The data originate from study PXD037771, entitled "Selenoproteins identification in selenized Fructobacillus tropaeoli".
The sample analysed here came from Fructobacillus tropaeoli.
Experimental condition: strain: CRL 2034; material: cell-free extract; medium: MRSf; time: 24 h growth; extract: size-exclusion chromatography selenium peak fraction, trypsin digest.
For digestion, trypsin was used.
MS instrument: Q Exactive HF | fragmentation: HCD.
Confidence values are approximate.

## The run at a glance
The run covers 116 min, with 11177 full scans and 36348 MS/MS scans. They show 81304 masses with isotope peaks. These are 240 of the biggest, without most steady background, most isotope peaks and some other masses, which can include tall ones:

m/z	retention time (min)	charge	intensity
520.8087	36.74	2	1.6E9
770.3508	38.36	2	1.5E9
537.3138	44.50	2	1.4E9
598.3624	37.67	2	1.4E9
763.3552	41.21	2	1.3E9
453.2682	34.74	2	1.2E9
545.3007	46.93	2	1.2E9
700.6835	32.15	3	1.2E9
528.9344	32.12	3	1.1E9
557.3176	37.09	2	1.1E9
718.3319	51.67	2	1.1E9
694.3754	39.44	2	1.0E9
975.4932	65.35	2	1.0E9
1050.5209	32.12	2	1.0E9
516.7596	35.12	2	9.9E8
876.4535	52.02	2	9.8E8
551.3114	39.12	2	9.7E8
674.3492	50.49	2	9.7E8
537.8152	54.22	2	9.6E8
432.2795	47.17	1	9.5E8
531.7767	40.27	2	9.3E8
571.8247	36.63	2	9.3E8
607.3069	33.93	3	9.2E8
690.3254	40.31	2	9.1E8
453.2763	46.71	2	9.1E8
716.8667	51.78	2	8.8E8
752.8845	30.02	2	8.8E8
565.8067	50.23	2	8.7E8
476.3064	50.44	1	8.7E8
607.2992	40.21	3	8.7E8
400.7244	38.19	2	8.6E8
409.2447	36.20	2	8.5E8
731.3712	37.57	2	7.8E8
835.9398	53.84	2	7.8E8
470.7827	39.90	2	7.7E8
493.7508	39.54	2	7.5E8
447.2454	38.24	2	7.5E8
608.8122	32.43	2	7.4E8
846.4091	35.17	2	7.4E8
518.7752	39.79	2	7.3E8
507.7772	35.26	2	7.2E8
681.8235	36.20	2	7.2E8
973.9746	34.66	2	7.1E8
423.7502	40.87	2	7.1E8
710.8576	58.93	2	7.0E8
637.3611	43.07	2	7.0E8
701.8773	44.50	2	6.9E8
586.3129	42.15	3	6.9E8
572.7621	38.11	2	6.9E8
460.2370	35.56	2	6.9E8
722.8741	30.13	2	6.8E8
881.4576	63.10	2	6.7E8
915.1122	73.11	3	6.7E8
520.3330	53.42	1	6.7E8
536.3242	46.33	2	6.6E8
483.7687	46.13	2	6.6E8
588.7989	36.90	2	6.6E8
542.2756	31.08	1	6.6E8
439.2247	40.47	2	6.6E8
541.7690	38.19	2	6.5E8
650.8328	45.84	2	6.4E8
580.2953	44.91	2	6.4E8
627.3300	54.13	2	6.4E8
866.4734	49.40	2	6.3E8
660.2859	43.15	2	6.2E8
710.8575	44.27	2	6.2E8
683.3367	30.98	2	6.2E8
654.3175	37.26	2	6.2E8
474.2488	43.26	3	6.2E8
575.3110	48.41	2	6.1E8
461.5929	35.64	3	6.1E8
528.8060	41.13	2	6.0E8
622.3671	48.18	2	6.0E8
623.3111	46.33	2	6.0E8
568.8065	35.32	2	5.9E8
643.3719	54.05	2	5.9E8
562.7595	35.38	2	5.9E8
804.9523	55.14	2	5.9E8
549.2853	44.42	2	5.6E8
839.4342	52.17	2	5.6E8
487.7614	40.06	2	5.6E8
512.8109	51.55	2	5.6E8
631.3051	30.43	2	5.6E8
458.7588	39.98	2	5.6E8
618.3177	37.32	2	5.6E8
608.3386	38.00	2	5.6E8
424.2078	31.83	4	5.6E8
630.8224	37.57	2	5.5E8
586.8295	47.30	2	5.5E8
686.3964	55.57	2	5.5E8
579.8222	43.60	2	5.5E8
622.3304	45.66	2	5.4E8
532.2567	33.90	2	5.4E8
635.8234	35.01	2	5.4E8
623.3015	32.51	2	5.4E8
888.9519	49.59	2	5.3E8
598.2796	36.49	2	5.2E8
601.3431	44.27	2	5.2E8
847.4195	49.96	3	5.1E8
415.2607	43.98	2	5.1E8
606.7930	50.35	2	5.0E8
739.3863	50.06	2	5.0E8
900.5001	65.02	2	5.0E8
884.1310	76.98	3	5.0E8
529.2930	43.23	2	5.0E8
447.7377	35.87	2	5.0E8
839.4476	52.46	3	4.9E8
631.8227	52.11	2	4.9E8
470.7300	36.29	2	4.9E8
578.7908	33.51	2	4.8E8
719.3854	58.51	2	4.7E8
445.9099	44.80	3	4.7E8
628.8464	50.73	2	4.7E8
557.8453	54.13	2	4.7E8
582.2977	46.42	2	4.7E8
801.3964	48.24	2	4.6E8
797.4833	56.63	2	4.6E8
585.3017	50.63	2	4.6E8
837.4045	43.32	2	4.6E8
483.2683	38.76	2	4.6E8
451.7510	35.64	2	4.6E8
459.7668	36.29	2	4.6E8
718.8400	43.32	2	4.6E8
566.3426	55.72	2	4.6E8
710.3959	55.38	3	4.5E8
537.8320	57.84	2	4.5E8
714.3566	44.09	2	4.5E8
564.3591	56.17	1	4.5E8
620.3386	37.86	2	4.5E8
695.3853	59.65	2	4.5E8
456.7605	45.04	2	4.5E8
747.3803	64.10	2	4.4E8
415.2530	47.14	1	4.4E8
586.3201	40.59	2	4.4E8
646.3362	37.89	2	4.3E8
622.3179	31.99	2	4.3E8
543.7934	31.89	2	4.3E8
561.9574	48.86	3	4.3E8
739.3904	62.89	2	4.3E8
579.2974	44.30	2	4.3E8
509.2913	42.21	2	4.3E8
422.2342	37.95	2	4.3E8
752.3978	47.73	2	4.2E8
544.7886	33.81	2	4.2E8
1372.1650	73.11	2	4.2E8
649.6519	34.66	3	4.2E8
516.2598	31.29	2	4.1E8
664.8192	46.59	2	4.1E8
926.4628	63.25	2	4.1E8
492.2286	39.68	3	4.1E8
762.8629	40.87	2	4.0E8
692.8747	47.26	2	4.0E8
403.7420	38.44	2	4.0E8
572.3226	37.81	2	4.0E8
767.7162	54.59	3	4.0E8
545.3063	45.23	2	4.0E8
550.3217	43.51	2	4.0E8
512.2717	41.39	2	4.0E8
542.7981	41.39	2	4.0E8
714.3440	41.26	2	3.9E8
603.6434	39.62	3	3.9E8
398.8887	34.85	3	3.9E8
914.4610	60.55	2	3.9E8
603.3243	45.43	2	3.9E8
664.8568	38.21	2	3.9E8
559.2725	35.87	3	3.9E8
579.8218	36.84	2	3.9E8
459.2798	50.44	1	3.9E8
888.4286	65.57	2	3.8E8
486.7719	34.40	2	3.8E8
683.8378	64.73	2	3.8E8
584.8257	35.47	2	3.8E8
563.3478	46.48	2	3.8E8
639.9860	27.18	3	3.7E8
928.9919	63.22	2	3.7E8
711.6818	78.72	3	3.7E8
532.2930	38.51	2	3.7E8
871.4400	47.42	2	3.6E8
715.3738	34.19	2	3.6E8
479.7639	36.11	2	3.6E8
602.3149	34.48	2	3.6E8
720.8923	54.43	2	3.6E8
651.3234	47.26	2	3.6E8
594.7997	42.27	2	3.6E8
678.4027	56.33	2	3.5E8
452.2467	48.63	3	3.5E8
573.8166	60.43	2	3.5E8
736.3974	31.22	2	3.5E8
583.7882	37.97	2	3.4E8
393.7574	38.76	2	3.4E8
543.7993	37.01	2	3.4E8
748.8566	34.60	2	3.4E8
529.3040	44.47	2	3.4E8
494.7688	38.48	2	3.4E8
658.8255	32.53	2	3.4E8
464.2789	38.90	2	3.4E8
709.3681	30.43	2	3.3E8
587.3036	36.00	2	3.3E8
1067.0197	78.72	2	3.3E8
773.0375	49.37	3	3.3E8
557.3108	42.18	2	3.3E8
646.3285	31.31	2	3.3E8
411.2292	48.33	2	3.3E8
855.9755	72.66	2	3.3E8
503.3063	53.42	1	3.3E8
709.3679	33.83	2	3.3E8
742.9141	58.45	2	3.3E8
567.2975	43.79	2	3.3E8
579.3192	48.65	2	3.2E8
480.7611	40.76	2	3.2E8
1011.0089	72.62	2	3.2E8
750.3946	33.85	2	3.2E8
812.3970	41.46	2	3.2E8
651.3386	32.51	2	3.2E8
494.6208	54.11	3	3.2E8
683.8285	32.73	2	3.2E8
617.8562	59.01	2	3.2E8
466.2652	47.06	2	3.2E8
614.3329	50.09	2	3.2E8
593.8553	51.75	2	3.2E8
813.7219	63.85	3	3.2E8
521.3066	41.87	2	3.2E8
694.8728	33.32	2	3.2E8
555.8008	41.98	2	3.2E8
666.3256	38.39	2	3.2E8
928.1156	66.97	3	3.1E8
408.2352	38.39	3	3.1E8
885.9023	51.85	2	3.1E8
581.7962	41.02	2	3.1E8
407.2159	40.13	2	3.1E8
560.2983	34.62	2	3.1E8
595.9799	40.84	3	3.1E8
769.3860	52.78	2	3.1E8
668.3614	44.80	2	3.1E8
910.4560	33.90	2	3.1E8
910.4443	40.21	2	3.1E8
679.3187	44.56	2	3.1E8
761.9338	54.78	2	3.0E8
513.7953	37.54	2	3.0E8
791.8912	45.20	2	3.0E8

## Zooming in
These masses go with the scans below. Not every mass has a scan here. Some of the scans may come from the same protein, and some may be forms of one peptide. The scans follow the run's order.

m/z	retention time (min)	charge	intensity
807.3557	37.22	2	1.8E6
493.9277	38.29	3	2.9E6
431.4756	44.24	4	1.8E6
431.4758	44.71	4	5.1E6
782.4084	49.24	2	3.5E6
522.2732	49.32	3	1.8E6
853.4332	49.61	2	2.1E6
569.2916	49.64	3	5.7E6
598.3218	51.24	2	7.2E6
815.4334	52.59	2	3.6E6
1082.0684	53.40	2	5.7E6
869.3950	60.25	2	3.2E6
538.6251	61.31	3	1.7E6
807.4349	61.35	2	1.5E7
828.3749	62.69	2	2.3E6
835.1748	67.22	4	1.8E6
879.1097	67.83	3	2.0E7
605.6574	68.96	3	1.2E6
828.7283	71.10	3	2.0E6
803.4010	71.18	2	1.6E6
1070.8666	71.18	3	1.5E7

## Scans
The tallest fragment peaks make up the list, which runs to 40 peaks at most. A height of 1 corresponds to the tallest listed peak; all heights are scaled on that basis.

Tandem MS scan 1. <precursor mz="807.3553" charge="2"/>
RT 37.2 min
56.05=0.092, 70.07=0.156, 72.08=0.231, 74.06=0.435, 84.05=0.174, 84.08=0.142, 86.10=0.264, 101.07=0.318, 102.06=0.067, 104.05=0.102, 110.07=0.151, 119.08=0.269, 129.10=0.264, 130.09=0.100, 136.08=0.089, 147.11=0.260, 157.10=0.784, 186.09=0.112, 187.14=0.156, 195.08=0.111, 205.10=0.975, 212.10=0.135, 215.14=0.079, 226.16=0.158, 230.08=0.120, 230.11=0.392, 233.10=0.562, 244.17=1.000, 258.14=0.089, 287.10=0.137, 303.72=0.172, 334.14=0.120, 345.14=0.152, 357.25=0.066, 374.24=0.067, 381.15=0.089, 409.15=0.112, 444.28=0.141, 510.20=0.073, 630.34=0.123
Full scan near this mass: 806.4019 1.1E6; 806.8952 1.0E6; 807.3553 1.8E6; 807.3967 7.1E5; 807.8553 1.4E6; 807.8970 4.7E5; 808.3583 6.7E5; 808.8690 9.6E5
Call: TMTQDEYDGESLPK, 99%
Protein: DUF1100 family (FrsA) (R53137_KAKDMLNK_00286, A0ABM9MNX4)
Fragment ions: 244.17 = y2, 205.10 = a2, 233.10 = b2, 74.06 = a1, 230.11 = internal TQ, 101.07 = immonium Q, 86.10 = immonium L/I, 129.10 = y1-H2O, 147.11 = y1, 84.05 = immonium E-H2O, 226.16 = y2-H2O, 70.07 = immonium P, 345.14 = internal TQD, 84.08 = immonium K-NH3, 444.28 = y4, 212.10 = internal TQ-H2O, 630.34 = y6, 334.14 = b3, 104.05 = immonium M, 130.09 = y1-NH3, 136.08 = immonium Y, 102.06 = immonium E, 357.25 = y3

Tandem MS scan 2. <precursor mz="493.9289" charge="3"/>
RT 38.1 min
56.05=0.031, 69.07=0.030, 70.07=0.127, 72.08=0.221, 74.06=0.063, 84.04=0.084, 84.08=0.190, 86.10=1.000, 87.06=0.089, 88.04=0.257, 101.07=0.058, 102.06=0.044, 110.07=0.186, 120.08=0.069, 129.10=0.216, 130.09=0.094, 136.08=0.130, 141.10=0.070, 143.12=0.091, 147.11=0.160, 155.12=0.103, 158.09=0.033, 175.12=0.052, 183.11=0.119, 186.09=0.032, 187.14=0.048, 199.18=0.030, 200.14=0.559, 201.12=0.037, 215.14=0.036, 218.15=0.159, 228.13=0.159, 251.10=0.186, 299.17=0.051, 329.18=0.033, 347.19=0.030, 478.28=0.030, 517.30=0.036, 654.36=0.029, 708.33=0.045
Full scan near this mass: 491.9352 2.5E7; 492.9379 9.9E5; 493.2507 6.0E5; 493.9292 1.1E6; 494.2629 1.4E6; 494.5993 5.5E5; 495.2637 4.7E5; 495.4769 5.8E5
Call: NILNAYHHAVEAK, 99%
Protein: S-adenosylmethionine:tRNA ribosyltransferase-isomerase (queA, A0A3F3HDJ6)
Fragment ions: 86.10 = immonium L/I, 200.14 = a2, 72.08 = immonium V, 129.10 = y1-H2O, 84.08 = immonium K-NH3, 110.07 = immonium H, 147.11 = y1, 218.15 = y2, 228.13 = b2, 136.08 = immonium Y, 130.09 = y1-NH3, 87.06 = a1, 84.04 = immonium E-H2O, 74.06 = y1++, 299.17 = internal LNA, 102.06 = immonium E, 201.12 = y2-NH3, 517.30 = y5, 329.18 = y3-H2O, 158.09 = internal NA-CO, 186.09 = internal NA, 347.19 = y3, 654.36 = y6

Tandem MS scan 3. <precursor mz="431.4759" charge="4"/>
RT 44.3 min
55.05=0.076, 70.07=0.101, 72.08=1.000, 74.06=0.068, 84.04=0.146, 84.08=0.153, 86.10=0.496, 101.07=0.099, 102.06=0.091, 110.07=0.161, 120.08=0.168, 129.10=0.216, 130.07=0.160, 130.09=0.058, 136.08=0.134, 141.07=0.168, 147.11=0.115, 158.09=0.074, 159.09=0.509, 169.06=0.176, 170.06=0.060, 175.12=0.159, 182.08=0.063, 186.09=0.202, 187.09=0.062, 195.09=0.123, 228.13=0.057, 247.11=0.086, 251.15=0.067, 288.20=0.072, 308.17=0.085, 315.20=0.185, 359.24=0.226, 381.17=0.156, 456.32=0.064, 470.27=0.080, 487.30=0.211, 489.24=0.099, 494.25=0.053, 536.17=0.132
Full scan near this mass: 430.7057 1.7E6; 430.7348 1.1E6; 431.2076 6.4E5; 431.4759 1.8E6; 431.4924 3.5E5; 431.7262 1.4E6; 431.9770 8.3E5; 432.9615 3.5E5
Call: QDHGDVWETLVKPAK, 60%; or another sequence or form, 40%
Protein: S-adenosylmethionine:tRNA ribosyltransferase-isomerase (queA, A0A3F3HDJ6), if the peptide is right
Fragment ions: 72.08 = immonium V, 159.09 = immonium W, 86.10 = immonium L/I, 129.10 = y1-H2O, 315.20 = y3, 110.07 = immonium H, 84.08 = immonium K-NH3, 84.04 = immonium E-H2O, 536.17 = b5-NH3, 195.09 = internal HG, 147.11 = y1, 70.07 = immonium P, 101.07 = a1, 102.06 = immonium E, 74.06 = y1++, 130.09 = y1-NH3

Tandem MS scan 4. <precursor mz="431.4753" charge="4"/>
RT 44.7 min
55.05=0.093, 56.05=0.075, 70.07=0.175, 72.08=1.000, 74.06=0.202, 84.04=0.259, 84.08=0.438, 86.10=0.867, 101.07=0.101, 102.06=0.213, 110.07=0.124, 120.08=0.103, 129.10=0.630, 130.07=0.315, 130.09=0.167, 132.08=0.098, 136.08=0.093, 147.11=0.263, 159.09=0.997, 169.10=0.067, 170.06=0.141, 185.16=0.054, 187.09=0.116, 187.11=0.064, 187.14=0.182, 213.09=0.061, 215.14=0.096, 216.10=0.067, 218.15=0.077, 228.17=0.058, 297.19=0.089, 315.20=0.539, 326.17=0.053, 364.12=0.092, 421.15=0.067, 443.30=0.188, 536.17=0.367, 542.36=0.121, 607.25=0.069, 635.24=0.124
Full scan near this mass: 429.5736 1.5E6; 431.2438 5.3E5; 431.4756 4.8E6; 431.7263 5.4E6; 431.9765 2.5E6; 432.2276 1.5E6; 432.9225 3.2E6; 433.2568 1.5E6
Call: QDHGDVWETLVKPAK, 90%
Protein: S-adenosylmethionine:tRNA ribosyltransferase-isomerase (queA, A0A3F3HDJ6)
Fragment ions: 72.08 = immonium V, 159.09 = immonium W, 86.10 = immonium L/I, 129.10 = y1-H2O, 315.20 = y3, 84.08 = immonium K-NH3, 536.17 = b5-NH3, 147.11 = y1, 84.04 = immonium E-H2O, 102.06 = immonium E, 74.06 = y1++, 443.30 = y4, 187.14 = internal TL-CO, 70.07 = immonium P, 130.09 = y1-NH3, 635.24 = b6-NH3, 110.07 = immonium H, 542.36 = y5, 101.07 = a1, 215.14 = internal TL, 364.12 = b3-NH3, 297.19 = y3-H2O, 218.15 = y2, 169.10 = internal PA, 216.10 = a2, 421.15 = b4-NH3, 228.17 = internal VK

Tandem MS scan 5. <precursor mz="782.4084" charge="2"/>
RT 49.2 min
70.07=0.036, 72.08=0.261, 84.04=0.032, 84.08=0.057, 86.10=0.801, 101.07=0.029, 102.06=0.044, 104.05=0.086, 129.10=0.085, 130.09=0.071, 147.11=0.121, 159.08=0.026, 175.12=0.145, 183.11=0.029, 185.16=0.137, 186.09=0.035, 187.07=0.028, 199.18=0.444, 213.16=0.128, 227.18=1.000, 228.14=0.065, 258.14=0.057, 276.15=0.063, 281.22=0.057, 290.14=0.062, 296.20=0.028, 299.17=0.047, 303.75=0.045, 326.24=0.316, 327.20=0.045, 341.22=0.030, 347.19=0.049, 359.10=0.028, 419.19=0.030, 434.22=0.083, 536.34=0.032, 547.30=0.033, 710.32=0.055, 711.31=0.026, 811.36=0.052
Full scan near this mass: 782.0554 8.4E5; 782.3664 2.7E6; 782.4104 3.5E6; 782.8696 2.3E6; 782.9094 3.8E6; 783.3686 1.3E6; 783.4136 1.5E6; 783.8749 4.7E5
Call: LLVLNAETGAYEDR, 99%
Protein: S-adenosylmethionine:tRNA ribosyltransferase-isomerase (queA, A0A3F3HDJ6)
Fragment ions: 227.18 = b2, 86.10 = immonium L/I, 199.18 = a2, 326.24 = b3, 72.08 = immonium V, 175.12 = y1, 185.16 = internal LV-CO, 213.16 = internal LV, 228.14 = internal LN, 290.14 = y2, 710.32 = y6, 811.36 = y7, 299.17 = internal LNA, 327.20 = internal VLN, 102.06 = immonium E, 186.09 = internal NA, 84.04 = immonium E-H2O, 536.34 = b5-NH3, 419.19 = y3, 159.08 = internal TG

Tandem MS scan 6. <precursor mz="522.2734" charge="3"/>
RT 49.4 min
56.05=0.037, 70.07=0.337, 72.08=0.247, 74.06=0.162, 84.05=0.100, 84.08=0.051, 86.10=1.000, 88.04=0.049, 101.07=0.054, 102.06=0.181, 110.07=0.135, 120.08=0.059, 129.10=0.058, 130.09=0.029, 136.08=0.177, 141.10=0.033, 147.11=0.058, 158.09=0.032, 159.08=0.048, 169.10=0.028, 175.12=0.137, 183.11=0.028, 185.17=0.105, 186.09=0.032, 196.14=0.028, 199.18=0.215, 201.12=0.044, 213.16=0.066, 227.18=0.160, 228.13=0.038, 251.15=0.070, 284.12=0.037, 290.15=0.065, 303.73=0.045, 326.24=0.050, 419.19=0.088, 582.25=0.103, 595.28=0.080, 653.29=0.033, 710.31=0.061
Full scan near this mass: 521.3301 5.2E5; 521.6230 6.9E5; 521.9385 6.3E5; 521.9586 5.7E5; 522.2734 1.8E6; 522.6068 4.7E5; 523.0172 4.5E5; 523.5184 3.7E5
Call: LLVLNAETGAYEDR picked at isotope +1, 99%
Protein: S-adenosylmethionine:tRNA ribosyltransferase-isomerase (queA, A0A3F3HDJ6)
Fragment ions: 86.10 = immonium L/I, 72.08 = immonium V, 199.18 = a2, 102.06 = immonium E, 136.08 = immonium Y, 74.06 = immonium T, 227.18 = b2, 175.12 = y1, 185.17 = internal LV-CO, 582.25 = y4, 84.05 = immonium E-H2O, 419.19 = y3, 213.16 = internal LV, 290.15 = y2, 710.31 = y6, 326.24 = b3, 88.04 = immonium D, 159.08 = internal TG, 228.13 = internal LN, 653.29 = y5, 186.09 = internal NA, 158.09 = y1-NH3

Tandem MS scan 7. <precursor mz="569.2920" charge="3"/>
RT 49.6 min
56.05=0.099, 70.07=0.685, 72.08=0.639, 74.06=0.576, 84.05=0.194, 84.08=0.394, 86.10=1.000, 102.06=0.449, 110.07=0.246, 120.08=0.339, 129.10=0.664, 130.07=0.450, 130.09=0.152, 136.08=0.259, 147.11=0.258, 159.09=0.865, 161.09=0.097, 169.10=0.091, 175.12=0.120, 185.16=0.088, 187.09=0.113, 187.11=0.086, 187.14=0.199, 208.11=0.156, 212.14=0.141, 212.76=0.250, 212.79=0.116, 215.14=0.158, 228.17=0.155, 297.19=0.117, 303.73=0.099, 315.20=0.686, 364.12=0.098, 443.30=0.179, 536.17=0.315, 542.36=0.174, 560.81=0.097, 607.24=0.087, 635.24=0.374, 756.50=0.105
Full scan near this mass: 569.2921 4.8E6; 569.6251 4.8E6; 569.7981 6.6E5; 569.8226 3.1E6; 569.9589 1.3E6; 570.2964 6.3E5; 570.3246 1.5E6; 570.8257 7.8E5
Against scan 4, the neutral mass is about 17.02 Da lighter. Shared peaks include scan 4's y1, y1++, y3, y4 and y5.
Call: [Gln->pyro-Glu]-QDHGDVWETLVKPAK, 99%
Protein: S-adenosylmethionine:tRNA ribosyltransferase-isomerase (queA, A0A3F3HDJ6)
Fragment ions: 86.10 = immonium L/I, 159.09 = immonium W, 315.20 = y3, 70.07 = immonium P, 129.10 = y1-H2O, 72.08 = immonium V, 74.06 = y1++, 102.06 = immonium E, 84.08 = immonium K-NH3, 635.24 = b6, 536.17 = b5, 147.11 = y1, 110.07 = immonium H, 187.14 = internal TL-CO, 84.05 = a1, 443.30 = y4, 542.36 = y5, 215.14 = internal TL, 228.17 = internal VK, 130.09 = y1-NH3, 297.19 = y3-H2O, 756.50 = y7, 364.12 = b3, 169.10 = internal PA, 607.24 = a6

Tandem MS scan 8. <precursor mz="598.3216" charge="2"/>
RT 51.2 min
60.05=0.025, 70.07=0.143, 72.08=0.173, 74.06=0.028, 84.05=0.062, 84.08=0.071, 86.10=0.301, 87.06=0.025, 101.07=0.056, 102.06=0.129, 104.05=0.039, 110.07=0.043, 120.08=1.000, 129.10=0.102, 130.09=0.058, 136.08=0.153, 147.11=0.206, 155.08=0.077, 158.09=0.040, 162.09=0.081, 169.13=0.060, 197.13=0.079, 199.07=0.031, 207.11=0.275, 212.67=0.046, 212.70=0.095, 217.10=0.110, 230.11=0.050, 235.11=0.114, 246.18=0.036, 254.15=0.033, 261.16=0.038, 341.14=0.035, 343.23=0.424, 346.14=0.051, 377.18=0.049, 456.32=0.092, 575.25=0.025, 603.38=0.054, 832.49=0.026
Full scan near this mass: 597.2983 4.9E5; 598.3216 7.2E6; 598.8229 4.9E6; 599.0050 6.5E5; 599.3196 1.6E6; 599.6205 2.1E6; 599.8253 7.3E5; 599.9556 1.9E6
Call: FSETQFLPVK, 99%
Protein: DUF1100 family (FrsA) (R53137_KAKDMLNK_00286, A0ABM9MNX4)
Fragment ions: 120.08 = immonium F, 343.23 = y3, 86.10 = immonium L/I, 207.11 = a2, 147.11 = y1, 72.08 = immonium V, 70.07 = immonium P, 102.06 = immonium E, 235.11 = b2, 217.10 = b2-H2O, 129.10 = y1-H2O, 456.32 = y4, 197.13 = internal PV, 84.08 = immonium K-NH3, 84.05 = immonium E-H2O, 169.13 = internal PV-CO, 130.09 = y1-NH3, 101.07 = immonium Q, 603.38 = y5, 346.14 = b3-H2O, 230.11 = internal TQ, 377.18 = internal TQF, 246.18 = y2, 74.06 = immonium T, 832.49 = y7, 575.25 = b5-H2O, 60.05 = immonium S

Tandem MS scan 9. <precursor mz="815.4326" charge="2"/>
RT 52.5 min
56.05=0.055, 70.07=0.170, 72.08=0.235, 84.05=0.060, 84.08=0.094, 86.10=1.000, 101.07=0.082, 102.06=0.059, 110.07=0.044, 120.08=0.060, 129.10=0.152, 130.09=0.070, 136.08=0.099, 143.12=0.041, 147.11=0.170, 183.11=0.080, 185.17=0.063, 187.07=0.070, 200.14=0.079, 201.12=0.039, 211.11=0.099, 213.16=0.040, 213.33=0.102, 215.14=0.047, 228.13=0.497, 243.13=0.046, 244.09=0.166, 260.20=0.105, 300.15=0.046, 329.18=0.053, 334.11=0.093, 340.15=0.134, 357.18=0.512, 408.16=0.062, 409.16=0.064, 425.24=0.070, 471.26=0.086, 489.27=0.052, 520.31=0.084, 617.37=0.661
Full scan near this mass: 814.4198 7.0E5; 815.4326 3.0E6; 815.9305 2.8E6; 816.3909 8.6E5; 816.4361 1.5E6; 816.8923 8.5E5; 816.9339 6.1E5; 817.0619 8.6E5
Call: LNELGEM[Oxidation]PLPPYIK, 90%
Protein: S-adenosylmethionine:tRNA ribosyltransferase-isomerase (queA, A0A3F3HDJ6)
Fragment ions: 86.10 = immonium L/I, 617.37 = y5, 357.18 = b3, 228.13 = b2, 70.07 = immonium P, 147.11 = y1, 244.09 = internal NE, 129.10 = y1-H2O, 340.15 = b3-NH3, 260.20 = y2, 136.08 = immonium Y, 211.11 = b2-NH3, 84.08 = immonium K-NH3, 334.11 = internal GEM[Oxidation], 471.26 = internal LPPY, 520.31 = y4, 200.14 = a2, 130.09 = y1-NH3, 187.07 = internal GE, 84.05 = immonium E-H2O, 102.06 = immonium E, 329.18 = a3, 215.14 = internal EL-CO, 300.15 = internal ELG, 243.13 = internal EL

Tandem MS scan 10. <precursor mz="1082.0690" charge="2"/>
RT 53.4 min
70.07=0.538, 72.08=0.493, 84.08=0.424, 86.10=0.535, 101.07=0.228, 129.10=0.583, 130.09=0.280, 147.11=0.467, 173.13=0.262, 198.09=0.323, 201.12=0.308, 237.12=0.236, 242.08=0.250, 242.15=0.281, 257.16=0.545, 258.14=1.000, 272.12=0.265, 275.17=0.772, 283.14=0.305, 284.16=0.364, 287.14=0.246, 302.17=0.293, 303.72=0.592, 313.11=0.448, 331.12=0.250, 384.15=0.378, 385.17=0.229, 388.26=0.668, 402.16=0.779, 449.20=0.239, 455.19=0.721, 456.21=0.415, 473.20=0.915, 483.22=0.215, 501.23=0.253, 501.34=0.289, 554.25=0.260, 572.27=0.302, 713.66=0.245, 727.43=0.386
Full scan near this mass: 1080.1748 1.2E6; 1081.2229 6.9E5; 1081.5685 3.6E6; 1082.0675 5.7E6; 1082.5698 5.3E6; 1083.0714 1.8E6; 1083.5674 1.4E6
Call: VDGSAAAPTAGLHWTPELLQK picked at isotope +1, 90%
Protein: S-adenosylmethionine:tRNA ribosyltransferase-isomerase (queA, A0A3F3HDJ6)
Fragment ions: 258.14 = y2-NH3, 275.17 = y2, 388.26 = y3, 129.10 = y1-H2O, 257.16 = y2-H2O, 70.07 = immonium P, 86.10 = immonium L/I, 72.08 = immonium V, 147.11 = y1, 84.08 = immonium K-NH3, 727.43 = y6, 572.27 = b7, 501.34 = y4, 242.15 = internal LQ, 130.09 = y1-NH3, 272.12 = b3, 554.25 = b7-H2O, 501.23 = b6, 331.12 = internal DGSA, 287.14 = internal GSAA, 101.07 = immonium Q, 483.22 = b6-H2O

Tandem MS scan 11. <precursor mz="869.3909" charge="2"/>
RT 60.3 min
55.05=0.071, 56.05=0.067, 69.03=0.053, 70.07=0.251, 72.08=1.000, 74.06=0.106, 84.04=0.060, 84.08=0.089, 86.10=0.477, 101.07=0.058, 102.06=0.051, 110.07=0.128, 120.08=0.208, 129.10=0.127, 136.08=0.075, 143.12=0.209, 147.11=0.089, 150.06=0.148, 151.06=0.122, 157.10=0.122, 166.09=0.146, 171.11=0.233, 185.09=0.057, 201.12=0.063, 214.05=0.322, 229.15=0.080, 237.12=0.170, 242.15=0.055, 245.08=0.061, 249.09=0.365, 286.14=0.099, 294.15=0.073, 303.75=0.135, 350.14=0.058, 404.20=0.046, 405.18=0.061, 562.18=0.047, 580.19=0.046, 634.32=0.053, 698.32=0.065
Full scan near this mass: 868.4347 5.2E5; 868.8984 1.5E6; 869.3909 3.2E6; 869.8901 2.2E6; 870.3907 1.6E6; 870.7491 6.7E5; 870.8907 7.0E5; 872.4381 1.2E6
Call: no reliable match

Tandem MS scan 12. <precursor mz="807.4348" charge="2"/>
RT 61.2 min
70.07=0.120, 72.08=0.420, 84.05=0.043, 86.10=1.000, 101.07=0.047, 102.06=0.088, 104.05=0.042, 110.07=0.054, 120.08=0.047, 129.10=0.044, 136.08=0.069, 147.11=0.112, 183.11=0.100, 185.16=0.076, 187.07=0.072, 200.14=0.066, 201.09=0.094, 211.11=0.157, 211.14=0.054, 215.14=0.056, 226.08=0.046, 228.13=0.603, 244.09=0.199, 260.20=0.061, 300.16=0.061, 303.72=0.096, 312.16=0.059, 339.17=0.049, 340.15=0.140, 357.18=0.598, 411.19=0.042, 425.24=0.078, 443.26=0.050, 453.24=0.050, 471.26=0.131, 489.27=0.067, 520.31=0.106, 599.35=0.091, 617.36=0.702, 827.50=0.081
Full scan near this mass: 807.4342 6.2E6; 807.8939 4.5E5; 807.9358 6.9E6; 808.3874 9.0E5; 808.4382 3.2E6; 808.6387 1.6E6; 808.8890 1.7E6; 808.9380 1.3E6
Relative to scan 9, the neutral mass is about 16.00 Da lighter. The peaks in common include scan 9's b2, b3, y1, y2, y4 and y5.
Call: LNELGEMPLPPYIK, 99%
Protein: S-adenosylmethionine:tRNA ribosyltransferase-isomerase (queA, A0A3F3HDJ6)
Fragment ions: 86.10 = immonium L/I, 617.36 = y5, 228.13 = b2, 357.18 = b3, 244.09 = internal NE, 211.11 = b2-NH3, 340.15 = b3-NH3, 471.26 = y8-NH3++, 70.07 = immonium P, 147.11 = y1, 520.31 = y4, 102.06 = immonium E, 827.50 = y7, 187.07 = internal GE, 136.08 = immonium Y, 200.14 = a2, 300.16 = internal ELG, 260.20 = y2, 211.14 = internal PL, 453.24 = b4-NH3, 339.17 = b3-H2O, 226.08 = internal NE-H2O, 129.10 = y1-H2O, 84.05 = immonium E-H2O, 104.05 = immonium M

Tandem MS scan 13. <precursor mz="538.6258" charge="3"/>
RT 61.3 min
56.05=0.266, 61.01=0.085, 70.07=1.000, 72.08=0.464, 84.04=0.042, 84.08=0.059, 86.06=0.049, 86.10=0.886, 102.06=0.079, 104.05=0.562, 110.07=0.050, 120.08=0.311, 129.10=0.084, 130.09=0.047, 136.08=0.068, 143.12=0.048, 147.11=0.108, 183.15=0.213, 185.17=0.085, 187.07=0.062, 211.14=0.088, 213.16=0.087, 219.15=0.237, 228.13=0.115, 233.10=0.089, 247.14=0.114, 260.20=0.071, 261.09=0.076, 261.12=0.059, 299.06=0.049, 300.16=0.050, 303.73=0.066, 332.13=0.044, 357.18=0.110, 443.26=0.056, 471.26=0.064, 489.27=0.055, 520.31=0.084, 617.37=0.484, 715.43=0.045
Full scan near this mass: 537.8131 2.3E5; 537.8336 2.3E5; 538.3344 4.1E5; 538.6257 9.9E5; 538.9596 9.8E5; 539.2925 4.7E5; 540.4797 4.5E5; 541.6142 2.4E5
Same neutral mass as scan 12, in a different charge state and at about the same time. Shared peaks include scan 12's b2, b3, y1, y2, y4 and y5.
Call: LNELGEMPLPPYIK, 90%
Protein: S-adenosylmethionine:tRNA ribosyltransferase-isomerase (queA, A0A3F3HDJ6)
Fragment ions: 70.07 = immonium P, 86.10 = immonium L/I, 104.05 = immonium M, 617.37 = y5, 183.15 = internal PL-CO, 228.13 = b2, 357.18 = b3, 147.11 = y1, 233.10 = internal EM-CO, 211.14 = internal PL, 520.31 = y4, 129.10 = y1-H2O, 102.06 = immonium E, 261.09 = internal EM, 260.20 = y2, 136.08 = immonium Y, 471.26 = y8-NH3++, 187.07 = internal GE, 261.12 = internal PY, 84.08 = immonium K-NH3, 300.16 = internal ELG, 130.09 = y1-NH3, 84.04 = immonium E-H2O

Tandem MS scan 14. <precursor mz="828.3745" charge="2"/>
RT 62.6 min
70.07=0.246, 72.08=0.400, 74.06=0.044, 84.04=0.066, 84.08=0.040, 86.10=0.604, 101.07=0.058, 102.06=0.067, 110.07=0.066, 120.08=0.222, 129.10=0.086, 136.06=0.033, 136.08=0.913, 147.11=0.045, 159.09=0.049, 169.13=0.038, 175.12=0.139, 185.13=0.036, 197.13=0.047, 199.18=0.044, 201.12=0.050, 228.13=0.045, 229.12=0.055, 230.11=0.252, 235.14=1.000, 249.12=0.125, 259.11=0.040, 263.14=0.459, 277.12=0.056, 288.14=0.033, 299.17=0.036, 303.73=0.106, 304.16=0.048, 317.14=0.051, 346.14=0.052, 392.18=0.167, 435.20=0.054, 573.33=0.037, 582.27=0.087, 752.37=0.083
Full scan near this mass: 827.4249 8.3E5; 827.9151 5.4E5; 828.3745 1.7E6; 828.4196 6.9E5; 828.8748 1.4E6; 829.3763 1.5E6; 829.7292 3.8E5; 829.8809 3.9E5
Call: YVEFSYDGIFMER, 99%
Protein: S-adenosylmethionine:tRNA ribosyltransferase-isomerase (queA, A0A3F3HDJ6)
Fragment ions: 235.14 = a2, 136.08 = immonium Y, 86.10 = immonium L/I, 263.14 = b2, 72.08 = immonium V, 120.08 = immonium F, 392.18 = b3, 175.12 = y1, 249.12 = internal EF-CO, 582.27 = y4, 752.37 = y6, 102.06 = immonium E, 84.04 = immonium E-H2O, 277.12 = internal EF, 229.12 = internal VE, 435.20 = y3, 201.12 = internal VE-CO, 304.16 = y2, 259.11 = internal EF-H2O

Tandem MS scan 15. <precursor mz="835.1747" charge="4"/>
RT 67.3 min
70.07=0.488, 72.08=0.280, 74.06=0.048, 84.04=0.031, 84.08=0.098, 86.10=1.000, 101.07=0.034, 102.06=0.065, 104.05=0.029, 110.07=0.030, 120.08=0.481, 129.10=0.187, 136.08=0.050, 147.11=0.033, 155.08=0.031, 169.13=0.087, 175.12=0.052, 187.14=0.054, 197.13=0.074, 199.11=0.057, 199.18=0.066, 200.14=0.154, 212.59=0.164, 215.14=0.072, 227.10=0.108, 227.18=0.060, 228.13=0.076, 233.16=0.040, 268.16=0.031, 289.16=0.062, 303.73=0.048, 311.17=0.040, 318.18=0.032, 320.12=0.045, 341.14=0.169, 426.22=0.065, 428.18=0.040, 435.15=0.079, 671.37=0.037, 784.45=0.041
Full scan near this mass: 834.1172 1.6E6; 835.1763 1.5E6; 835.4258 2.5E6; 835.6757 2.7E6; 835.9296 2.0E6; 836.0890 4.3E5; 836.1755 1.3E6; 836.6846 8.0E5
Call: KSPIGSTILFGDDPENPVMTATIVGELEHGGR, 60%; or another sequence or form, 40%
Protein: S-adenosylmethionine:tRNA ribosyltransferase-isomerase (queA, A0A3F3HDJ6), if the peptide is right
Fragment ions: 86.10 = immonium L/I, 70.07 = immonium P, 120.08 = immonium F, 72.08 = immonium V, 341.14 = internal PEN, 227.10 = internal PE, 84.08 = immonium K-NH3, 169.13 = internal PV-CO, 435.15 = internal FGDD, 197.13 = internal PV, 215.14 = internal TI, 199.18 = internal IL-CO, 102.06 = immonium E, 426.22 = y4, 289.16 = y3, 227.18 = internal IL, 199.11 = b2-NH3, 187.14 = internal TI-CO, 175.12 = y1, 74.06 = immonium T, 320.12 = internal FGD, 784.45 = b8, 311.17 = internal NPV, 671.37 = b7, 318.18 = internal LFG, 84.04 = immonium E-H2O, 268.16 = internal PIG, 110.07 = immonium H, 104.05 = immonium M

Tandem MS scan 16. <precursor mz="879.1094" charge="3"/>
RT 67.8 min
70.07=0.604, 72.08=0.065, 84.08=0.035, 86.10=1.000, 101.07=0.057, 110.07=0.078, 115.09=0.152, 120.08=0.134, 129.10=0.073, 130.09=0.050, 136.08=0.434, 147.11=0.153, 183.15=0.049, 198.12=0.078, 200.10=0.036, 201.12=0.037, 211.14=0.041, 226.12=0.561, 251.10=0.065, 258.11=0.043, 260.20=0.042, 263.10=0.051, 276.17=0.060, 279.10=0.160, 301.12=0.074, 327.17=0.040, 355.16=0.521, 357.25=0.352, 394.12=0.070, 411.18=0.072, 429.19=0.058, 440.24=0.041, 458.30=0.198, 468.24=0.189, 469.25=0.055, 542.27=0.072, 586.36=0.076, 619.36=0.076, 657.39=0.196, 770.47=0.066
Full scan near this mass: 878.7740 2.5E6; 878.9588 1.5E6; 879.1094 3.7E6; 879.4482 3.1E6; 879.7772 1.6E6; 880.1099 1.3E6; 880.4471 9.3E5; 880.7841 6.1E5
Call: HYQLSDFDYDLPQELIAQTPLK picked at isotope +1, 99%
Protein: S-adenosylmethionine:tRNA ribosyltransferase-isomerase (queA, A0A3F3HDJ6)
Fragment ions: 86.10 = immonium L/I, 70.07 = immonium P, 226.12 = internal PQ, 355.16 = internal PQE, 136.08 = immonium Y, 357.25 = y3, 458.30 = y4, 657.39 = y6, 468.24 = internal LPQE, 279.10 = internal DY, 147.11 = y1, 120.08 = immonium F, 110.07 = immonium H, 198.12 = internal PQ-CO, 619.36 = y11++, 586.36 = y5, 301.12 = b2, 129.10 = y1-H2O, 411.18 = b3-H2O, 542.27 = b4, 394.12 = internal DYD, 770.47 = y7, 251.10 = internal DY-CO, 429.19 = b3, 101.07 = immonium Q, 263.10 = internal DF, 130.09 = y1-NH3, 183.15 = internal LP-CO, 258.11 = internal QE, 260.20 = y2, 211.14 = internal LP, 327.17 = internal QTP, 201.12 = internal LS, 200.10 = internal AQ, 84.08 = immonium K-NH3

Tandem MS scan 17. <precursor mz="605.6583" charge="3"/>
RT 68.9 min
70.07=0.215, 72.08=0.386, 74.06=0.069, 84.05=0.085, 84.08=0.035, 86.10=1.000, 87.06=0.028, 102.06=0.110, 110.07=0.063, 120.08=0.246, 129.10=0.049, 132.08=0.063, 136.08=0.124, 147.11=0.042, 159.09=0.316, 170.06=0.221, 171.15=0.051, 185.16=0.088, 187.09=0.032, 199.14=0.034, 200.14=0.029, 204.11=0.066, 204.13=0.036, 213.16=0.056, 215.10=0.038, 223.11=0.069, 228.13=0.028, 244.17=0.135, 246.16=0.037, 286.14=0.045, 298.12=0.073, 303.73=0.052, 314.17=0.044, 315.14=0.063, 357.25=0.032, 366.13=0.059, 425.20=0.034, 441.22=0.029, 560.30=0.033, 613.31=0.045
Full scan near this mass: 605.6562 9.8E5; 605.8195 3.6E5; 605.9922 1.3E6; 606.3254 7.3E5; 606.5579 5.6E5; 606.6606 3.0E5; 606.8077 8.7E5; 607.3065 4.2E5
Call: WQVVDAFITNFHLPK, 90%
Protein: S-adenosylmethionine:tRNA ribosyltransferase-isomerase (queA, A0A3F3HDJ6)
Fragment ions: 86.10 = immonium L/I, 72.08 = immonium V, 159.09 = immonium W, 120.08 = immonium F, 70.07 = immonium P, 244.17 = y2, 84.05 = immonium Q-NH3, 298.12 = b2-NH3, 74.06 = y1++, 110.07 = immonium H, 171.15 = internal VV-CO, 129.10 = y1-H2O, 286.14 = internal VDA, 314.17 = internal VVD, 147.11 = y1, 84.08 = immonium K-NH3, 199.14 = internal VV, 357.25 = y3, 200.14 = internal QV-CO, 228.13 = internal QV, 87.06 = immonium N

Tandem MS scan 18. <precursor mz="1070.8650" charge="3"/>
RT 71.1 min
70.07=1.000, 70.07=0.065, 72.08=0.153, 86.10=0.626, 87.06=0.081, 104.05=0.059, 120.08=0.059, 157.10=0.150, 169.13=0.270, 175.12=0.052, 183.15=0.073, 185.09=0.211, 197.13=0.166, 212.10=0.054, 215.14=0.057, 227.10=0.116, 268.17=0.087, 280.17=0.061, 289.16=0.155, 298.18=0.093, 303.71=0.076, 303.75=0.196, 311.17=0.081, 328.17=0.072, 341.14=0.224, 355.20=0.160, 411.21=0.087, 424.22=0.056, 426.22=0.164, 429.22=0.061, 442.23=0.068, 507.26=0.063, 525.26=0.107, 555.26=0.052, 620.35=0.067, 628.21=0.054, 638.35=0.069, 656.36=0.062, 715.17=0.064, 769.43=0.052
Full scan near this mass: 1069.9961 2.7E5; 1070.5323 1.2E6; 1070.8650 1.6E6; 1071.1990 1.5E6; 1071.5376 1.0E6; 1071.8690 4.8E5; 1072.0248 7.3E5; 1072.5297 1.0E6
Call: SPIGSTILFGDDPENPVMTATIVGELEHGGR picked at isotope +1, 90%
Protein: S-adenosylmethionine:tRNA ribosyltransferase-isomerase (queA, A0A3F3HDJ6)
Fragment ions: 70.07 = immonium P, 86.10 = immonium L/I, 169.13 = internal PV-CO, 341.14 = internal PEN, 185.09 = b2, 197.13 = internal PV, 426.22 = y4, 355.20 = b4, 289.16 = y3, 72.08 = immonium V, 157.10 = a2, 227.10 = internal PE, 525.26 = b6-H2O, 298.18 = b3, 268.17 = internal PIG, 87.06 = immonium N, 311.17 = internal NPV, 328.17 = internal PVM, 638.35 = b7-H2O, 442.23 = b5, 656.36 = b7, 280.17 = b3-H2O, 429.22 = internal PVMT, 120.08 = immonium F, 104.05 = immonium M, 215.14 = internal TI, 424.22 = b5-H2O, 212.10 = internal NP, 769.43 = b8, 555.26 = y5, 175.12 = y1

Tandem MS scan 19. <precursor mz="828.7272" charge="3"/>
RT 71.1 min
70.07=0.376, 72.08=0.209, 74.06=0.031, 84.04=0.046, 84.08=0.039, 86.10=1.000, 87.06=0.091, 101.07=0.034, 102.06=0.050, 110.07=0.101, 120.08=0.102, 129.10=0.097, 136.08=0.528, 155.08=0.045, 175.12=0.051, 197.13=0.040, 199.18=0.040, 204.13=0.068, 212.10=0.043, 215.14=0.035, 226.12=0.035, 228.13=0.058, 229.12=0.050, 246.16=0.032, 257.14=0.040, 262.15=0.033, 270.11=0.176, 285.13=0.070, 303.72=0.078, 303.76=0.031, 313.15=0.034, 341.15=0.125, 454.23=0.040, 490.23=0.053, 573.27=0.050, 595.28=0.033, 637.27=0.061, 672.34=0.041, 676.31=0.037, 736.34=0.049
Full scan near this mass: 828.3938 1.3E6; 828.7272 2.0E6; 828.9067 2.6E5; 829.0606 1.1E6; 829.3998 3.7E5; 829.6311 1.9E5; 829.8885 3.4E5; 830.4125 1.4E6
Call: HFYDILDYLNPGDALVM[Oxidation]NNSR picked at isotope +1, 65%; or another sequence or form, 35%
Protein: S-adenosylmethionine:tRNA ribosyltransferase-isomerase (queA, A0A3F3HDJ6), if the peptide is right
Fragment ions: 86.10 = immonium L/I, 136.08 = immonium Y, 70.07 = immonium P, 72.08 = immonium V, 270.11 = internal PGD, 341.15 = internal PGDA, 120.08 = immonium F, 110.07 = immonium H, 87.06 = immonium N, 285.13 = b2, 637.27 = y5, 228.13 = internal LN, 490.23 = y4, 175.12 = y1, 573.27 = y5-CH4SO, 229.12 = internal DI, 736.34 = y6, 155.08 = internal PG, 212.10 = internal NP, 672.34 = y6-CH4SO, 454.23 = internal PGDAL, 257.14 = a2, 676.31 = b5, 262.15 = y2, 595.28 = y11++

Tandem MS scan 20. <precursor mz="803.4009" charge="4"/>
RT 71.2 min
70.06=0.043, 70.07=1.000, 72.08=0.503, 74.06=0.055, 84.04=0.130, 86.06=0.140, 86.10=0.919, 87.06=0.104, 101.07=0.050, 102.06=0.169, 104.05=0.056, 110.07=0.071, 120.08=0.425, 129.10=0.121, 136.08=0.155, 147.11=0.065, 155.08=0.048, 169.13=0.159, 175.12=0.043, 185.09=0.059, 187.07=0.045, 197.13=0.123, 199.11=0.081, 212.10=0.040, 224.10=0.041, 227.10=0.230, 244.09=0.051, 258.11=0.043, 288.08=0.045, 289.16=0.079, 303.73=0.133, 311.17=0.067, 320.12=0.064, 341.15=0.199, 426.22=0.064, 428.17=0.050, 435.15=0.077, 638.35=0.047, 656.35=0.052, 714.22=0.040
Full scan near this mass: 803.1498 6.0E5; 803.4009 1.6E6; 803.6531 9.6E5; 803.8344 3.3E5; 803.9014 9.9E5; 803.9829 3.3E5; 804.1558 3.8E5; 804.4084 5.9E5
Call: SPIGSTILFGDDPENPVMTATIVGELEHGGR picked at isotope +1, 55%; or another sequence or form, 45%
Protein: S-adenosylmethionine:tRNA ribosyltransferase-isomerase (queA, A0A3F3HDJ6), if the peptide is right
Fragment ions: 70.07 = immonium P, 86.10 = immonium L/I, 72.08 = immonium V, 120.08 = immonium F, 227.10 = internal PE, 341.15 = internal PEN, 102.06 = immonium E, 169.13 = internal PV-CO, 84.04 = immonium E-H2O, 197.13 = internal PV, 87.06 = immonium N, 199.11 = internal PE-CO, 289.16 = y3, 435.15 = internal FGDD, 110.07 = immonium H, 311.17 = internal NPV, 426.22 = y4, 320.12 = internal FGD, 185.09 = b2, 104.05 = immonium M, 74.06 = immonium T, 656.35 = b7, 244.09 = internal EN, 638.35 = b7-H2O, 288.08 = internal GDD, 187.07 = internal GE, 175.12 = y1, 212.10 = internal NP

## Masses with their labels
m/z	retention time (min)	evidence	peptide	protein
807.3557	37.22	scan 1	TMTQDEYDGESLPK	DUF1100 family (FrsA) (A0ABM9MNX4)
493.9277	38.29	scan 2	NILNAYHHAVEAK	queA
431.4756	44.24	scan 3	QDHGDVWETLVKPAK (uncertain)	queA, if the peptide is right
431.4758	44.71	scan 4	QDHGDVWETLVKPAK	queA
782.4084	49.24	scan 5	LLVLNAETGAYEDR	queA
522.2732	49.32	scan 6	LLVLNAETGAYEDR picked at isotope +1	queA
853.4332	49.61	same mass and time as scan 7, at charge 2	[Gln->pyro-Glu]-QDHGDVWETLVKPAK	queA
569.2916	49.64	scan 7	[Gln->pyro-Glu]-QDHGDVWETLVKPAK	queA
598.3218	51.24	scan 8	FSETQFLPVK	DUF1100 family (FrsA) (A0ABM9MNX4)
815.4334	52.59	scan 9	LNELGEM[Oxidation]PLPPYIK	queA
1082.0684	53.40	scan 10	VDGSAAAPTAGLHWTPELLQK picked at isotope +1	queA
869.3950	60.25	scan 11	no label	-
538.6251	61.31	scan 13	LNELGEMPLPPYIK	queA
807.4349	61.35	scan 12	LNELGEMPLPPYIK	queA
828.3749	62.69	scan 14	YVEFSYDGIFMER	queA
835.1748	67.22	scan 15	KSPIGSTILFGDDPENPVMTATIVGELEHGGR (uncertain)	queA, if the peptide is right
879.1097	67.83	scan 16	HYQLSDFDYDLPQELIAQTPLK picked at isotope +1	queA
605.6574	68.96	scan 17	WQVVDAFITNFHLPK	queA
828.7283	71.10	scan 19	HFYDILDYLNPGDALVM[Oxidation]NNSR picked at isotope +1 (uncertain)	queA, if the peptide is right
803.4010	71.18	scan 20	SPIGSTILFGDDPENPVMTATIVGELEHGGR picked at isotope +1 (uncertain)	queA, if the peptide is right
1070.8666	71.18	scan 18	SPIGSTILFGDDPENPVMTATIVGELEHGGR picked at isotope +1	queA

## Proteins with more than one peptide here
- Scans 1 and 8: 2 peptides of DUF1100 family (FrsA) (R53137_KAKDMLNK_00286, A0ABM9MNX4). These scans cover residues 127-136 and 450-463 of its 512 residues.
- Scans 2, 4, 5, 6, 7, 9, 10, 12, 13, 14, 16, 17 and 18: 9 peptides of S-adenosylmethionine:tRNA ribosyltransferase-isomerase (queA, A0A3F3HDJ6). These scans cover residues 6-27, 34-47, 92-106, 108-165, 181-201, 298-312 and 327-339 of its 353 residues. Scans 3, 15, 19 and 20 may belong here too.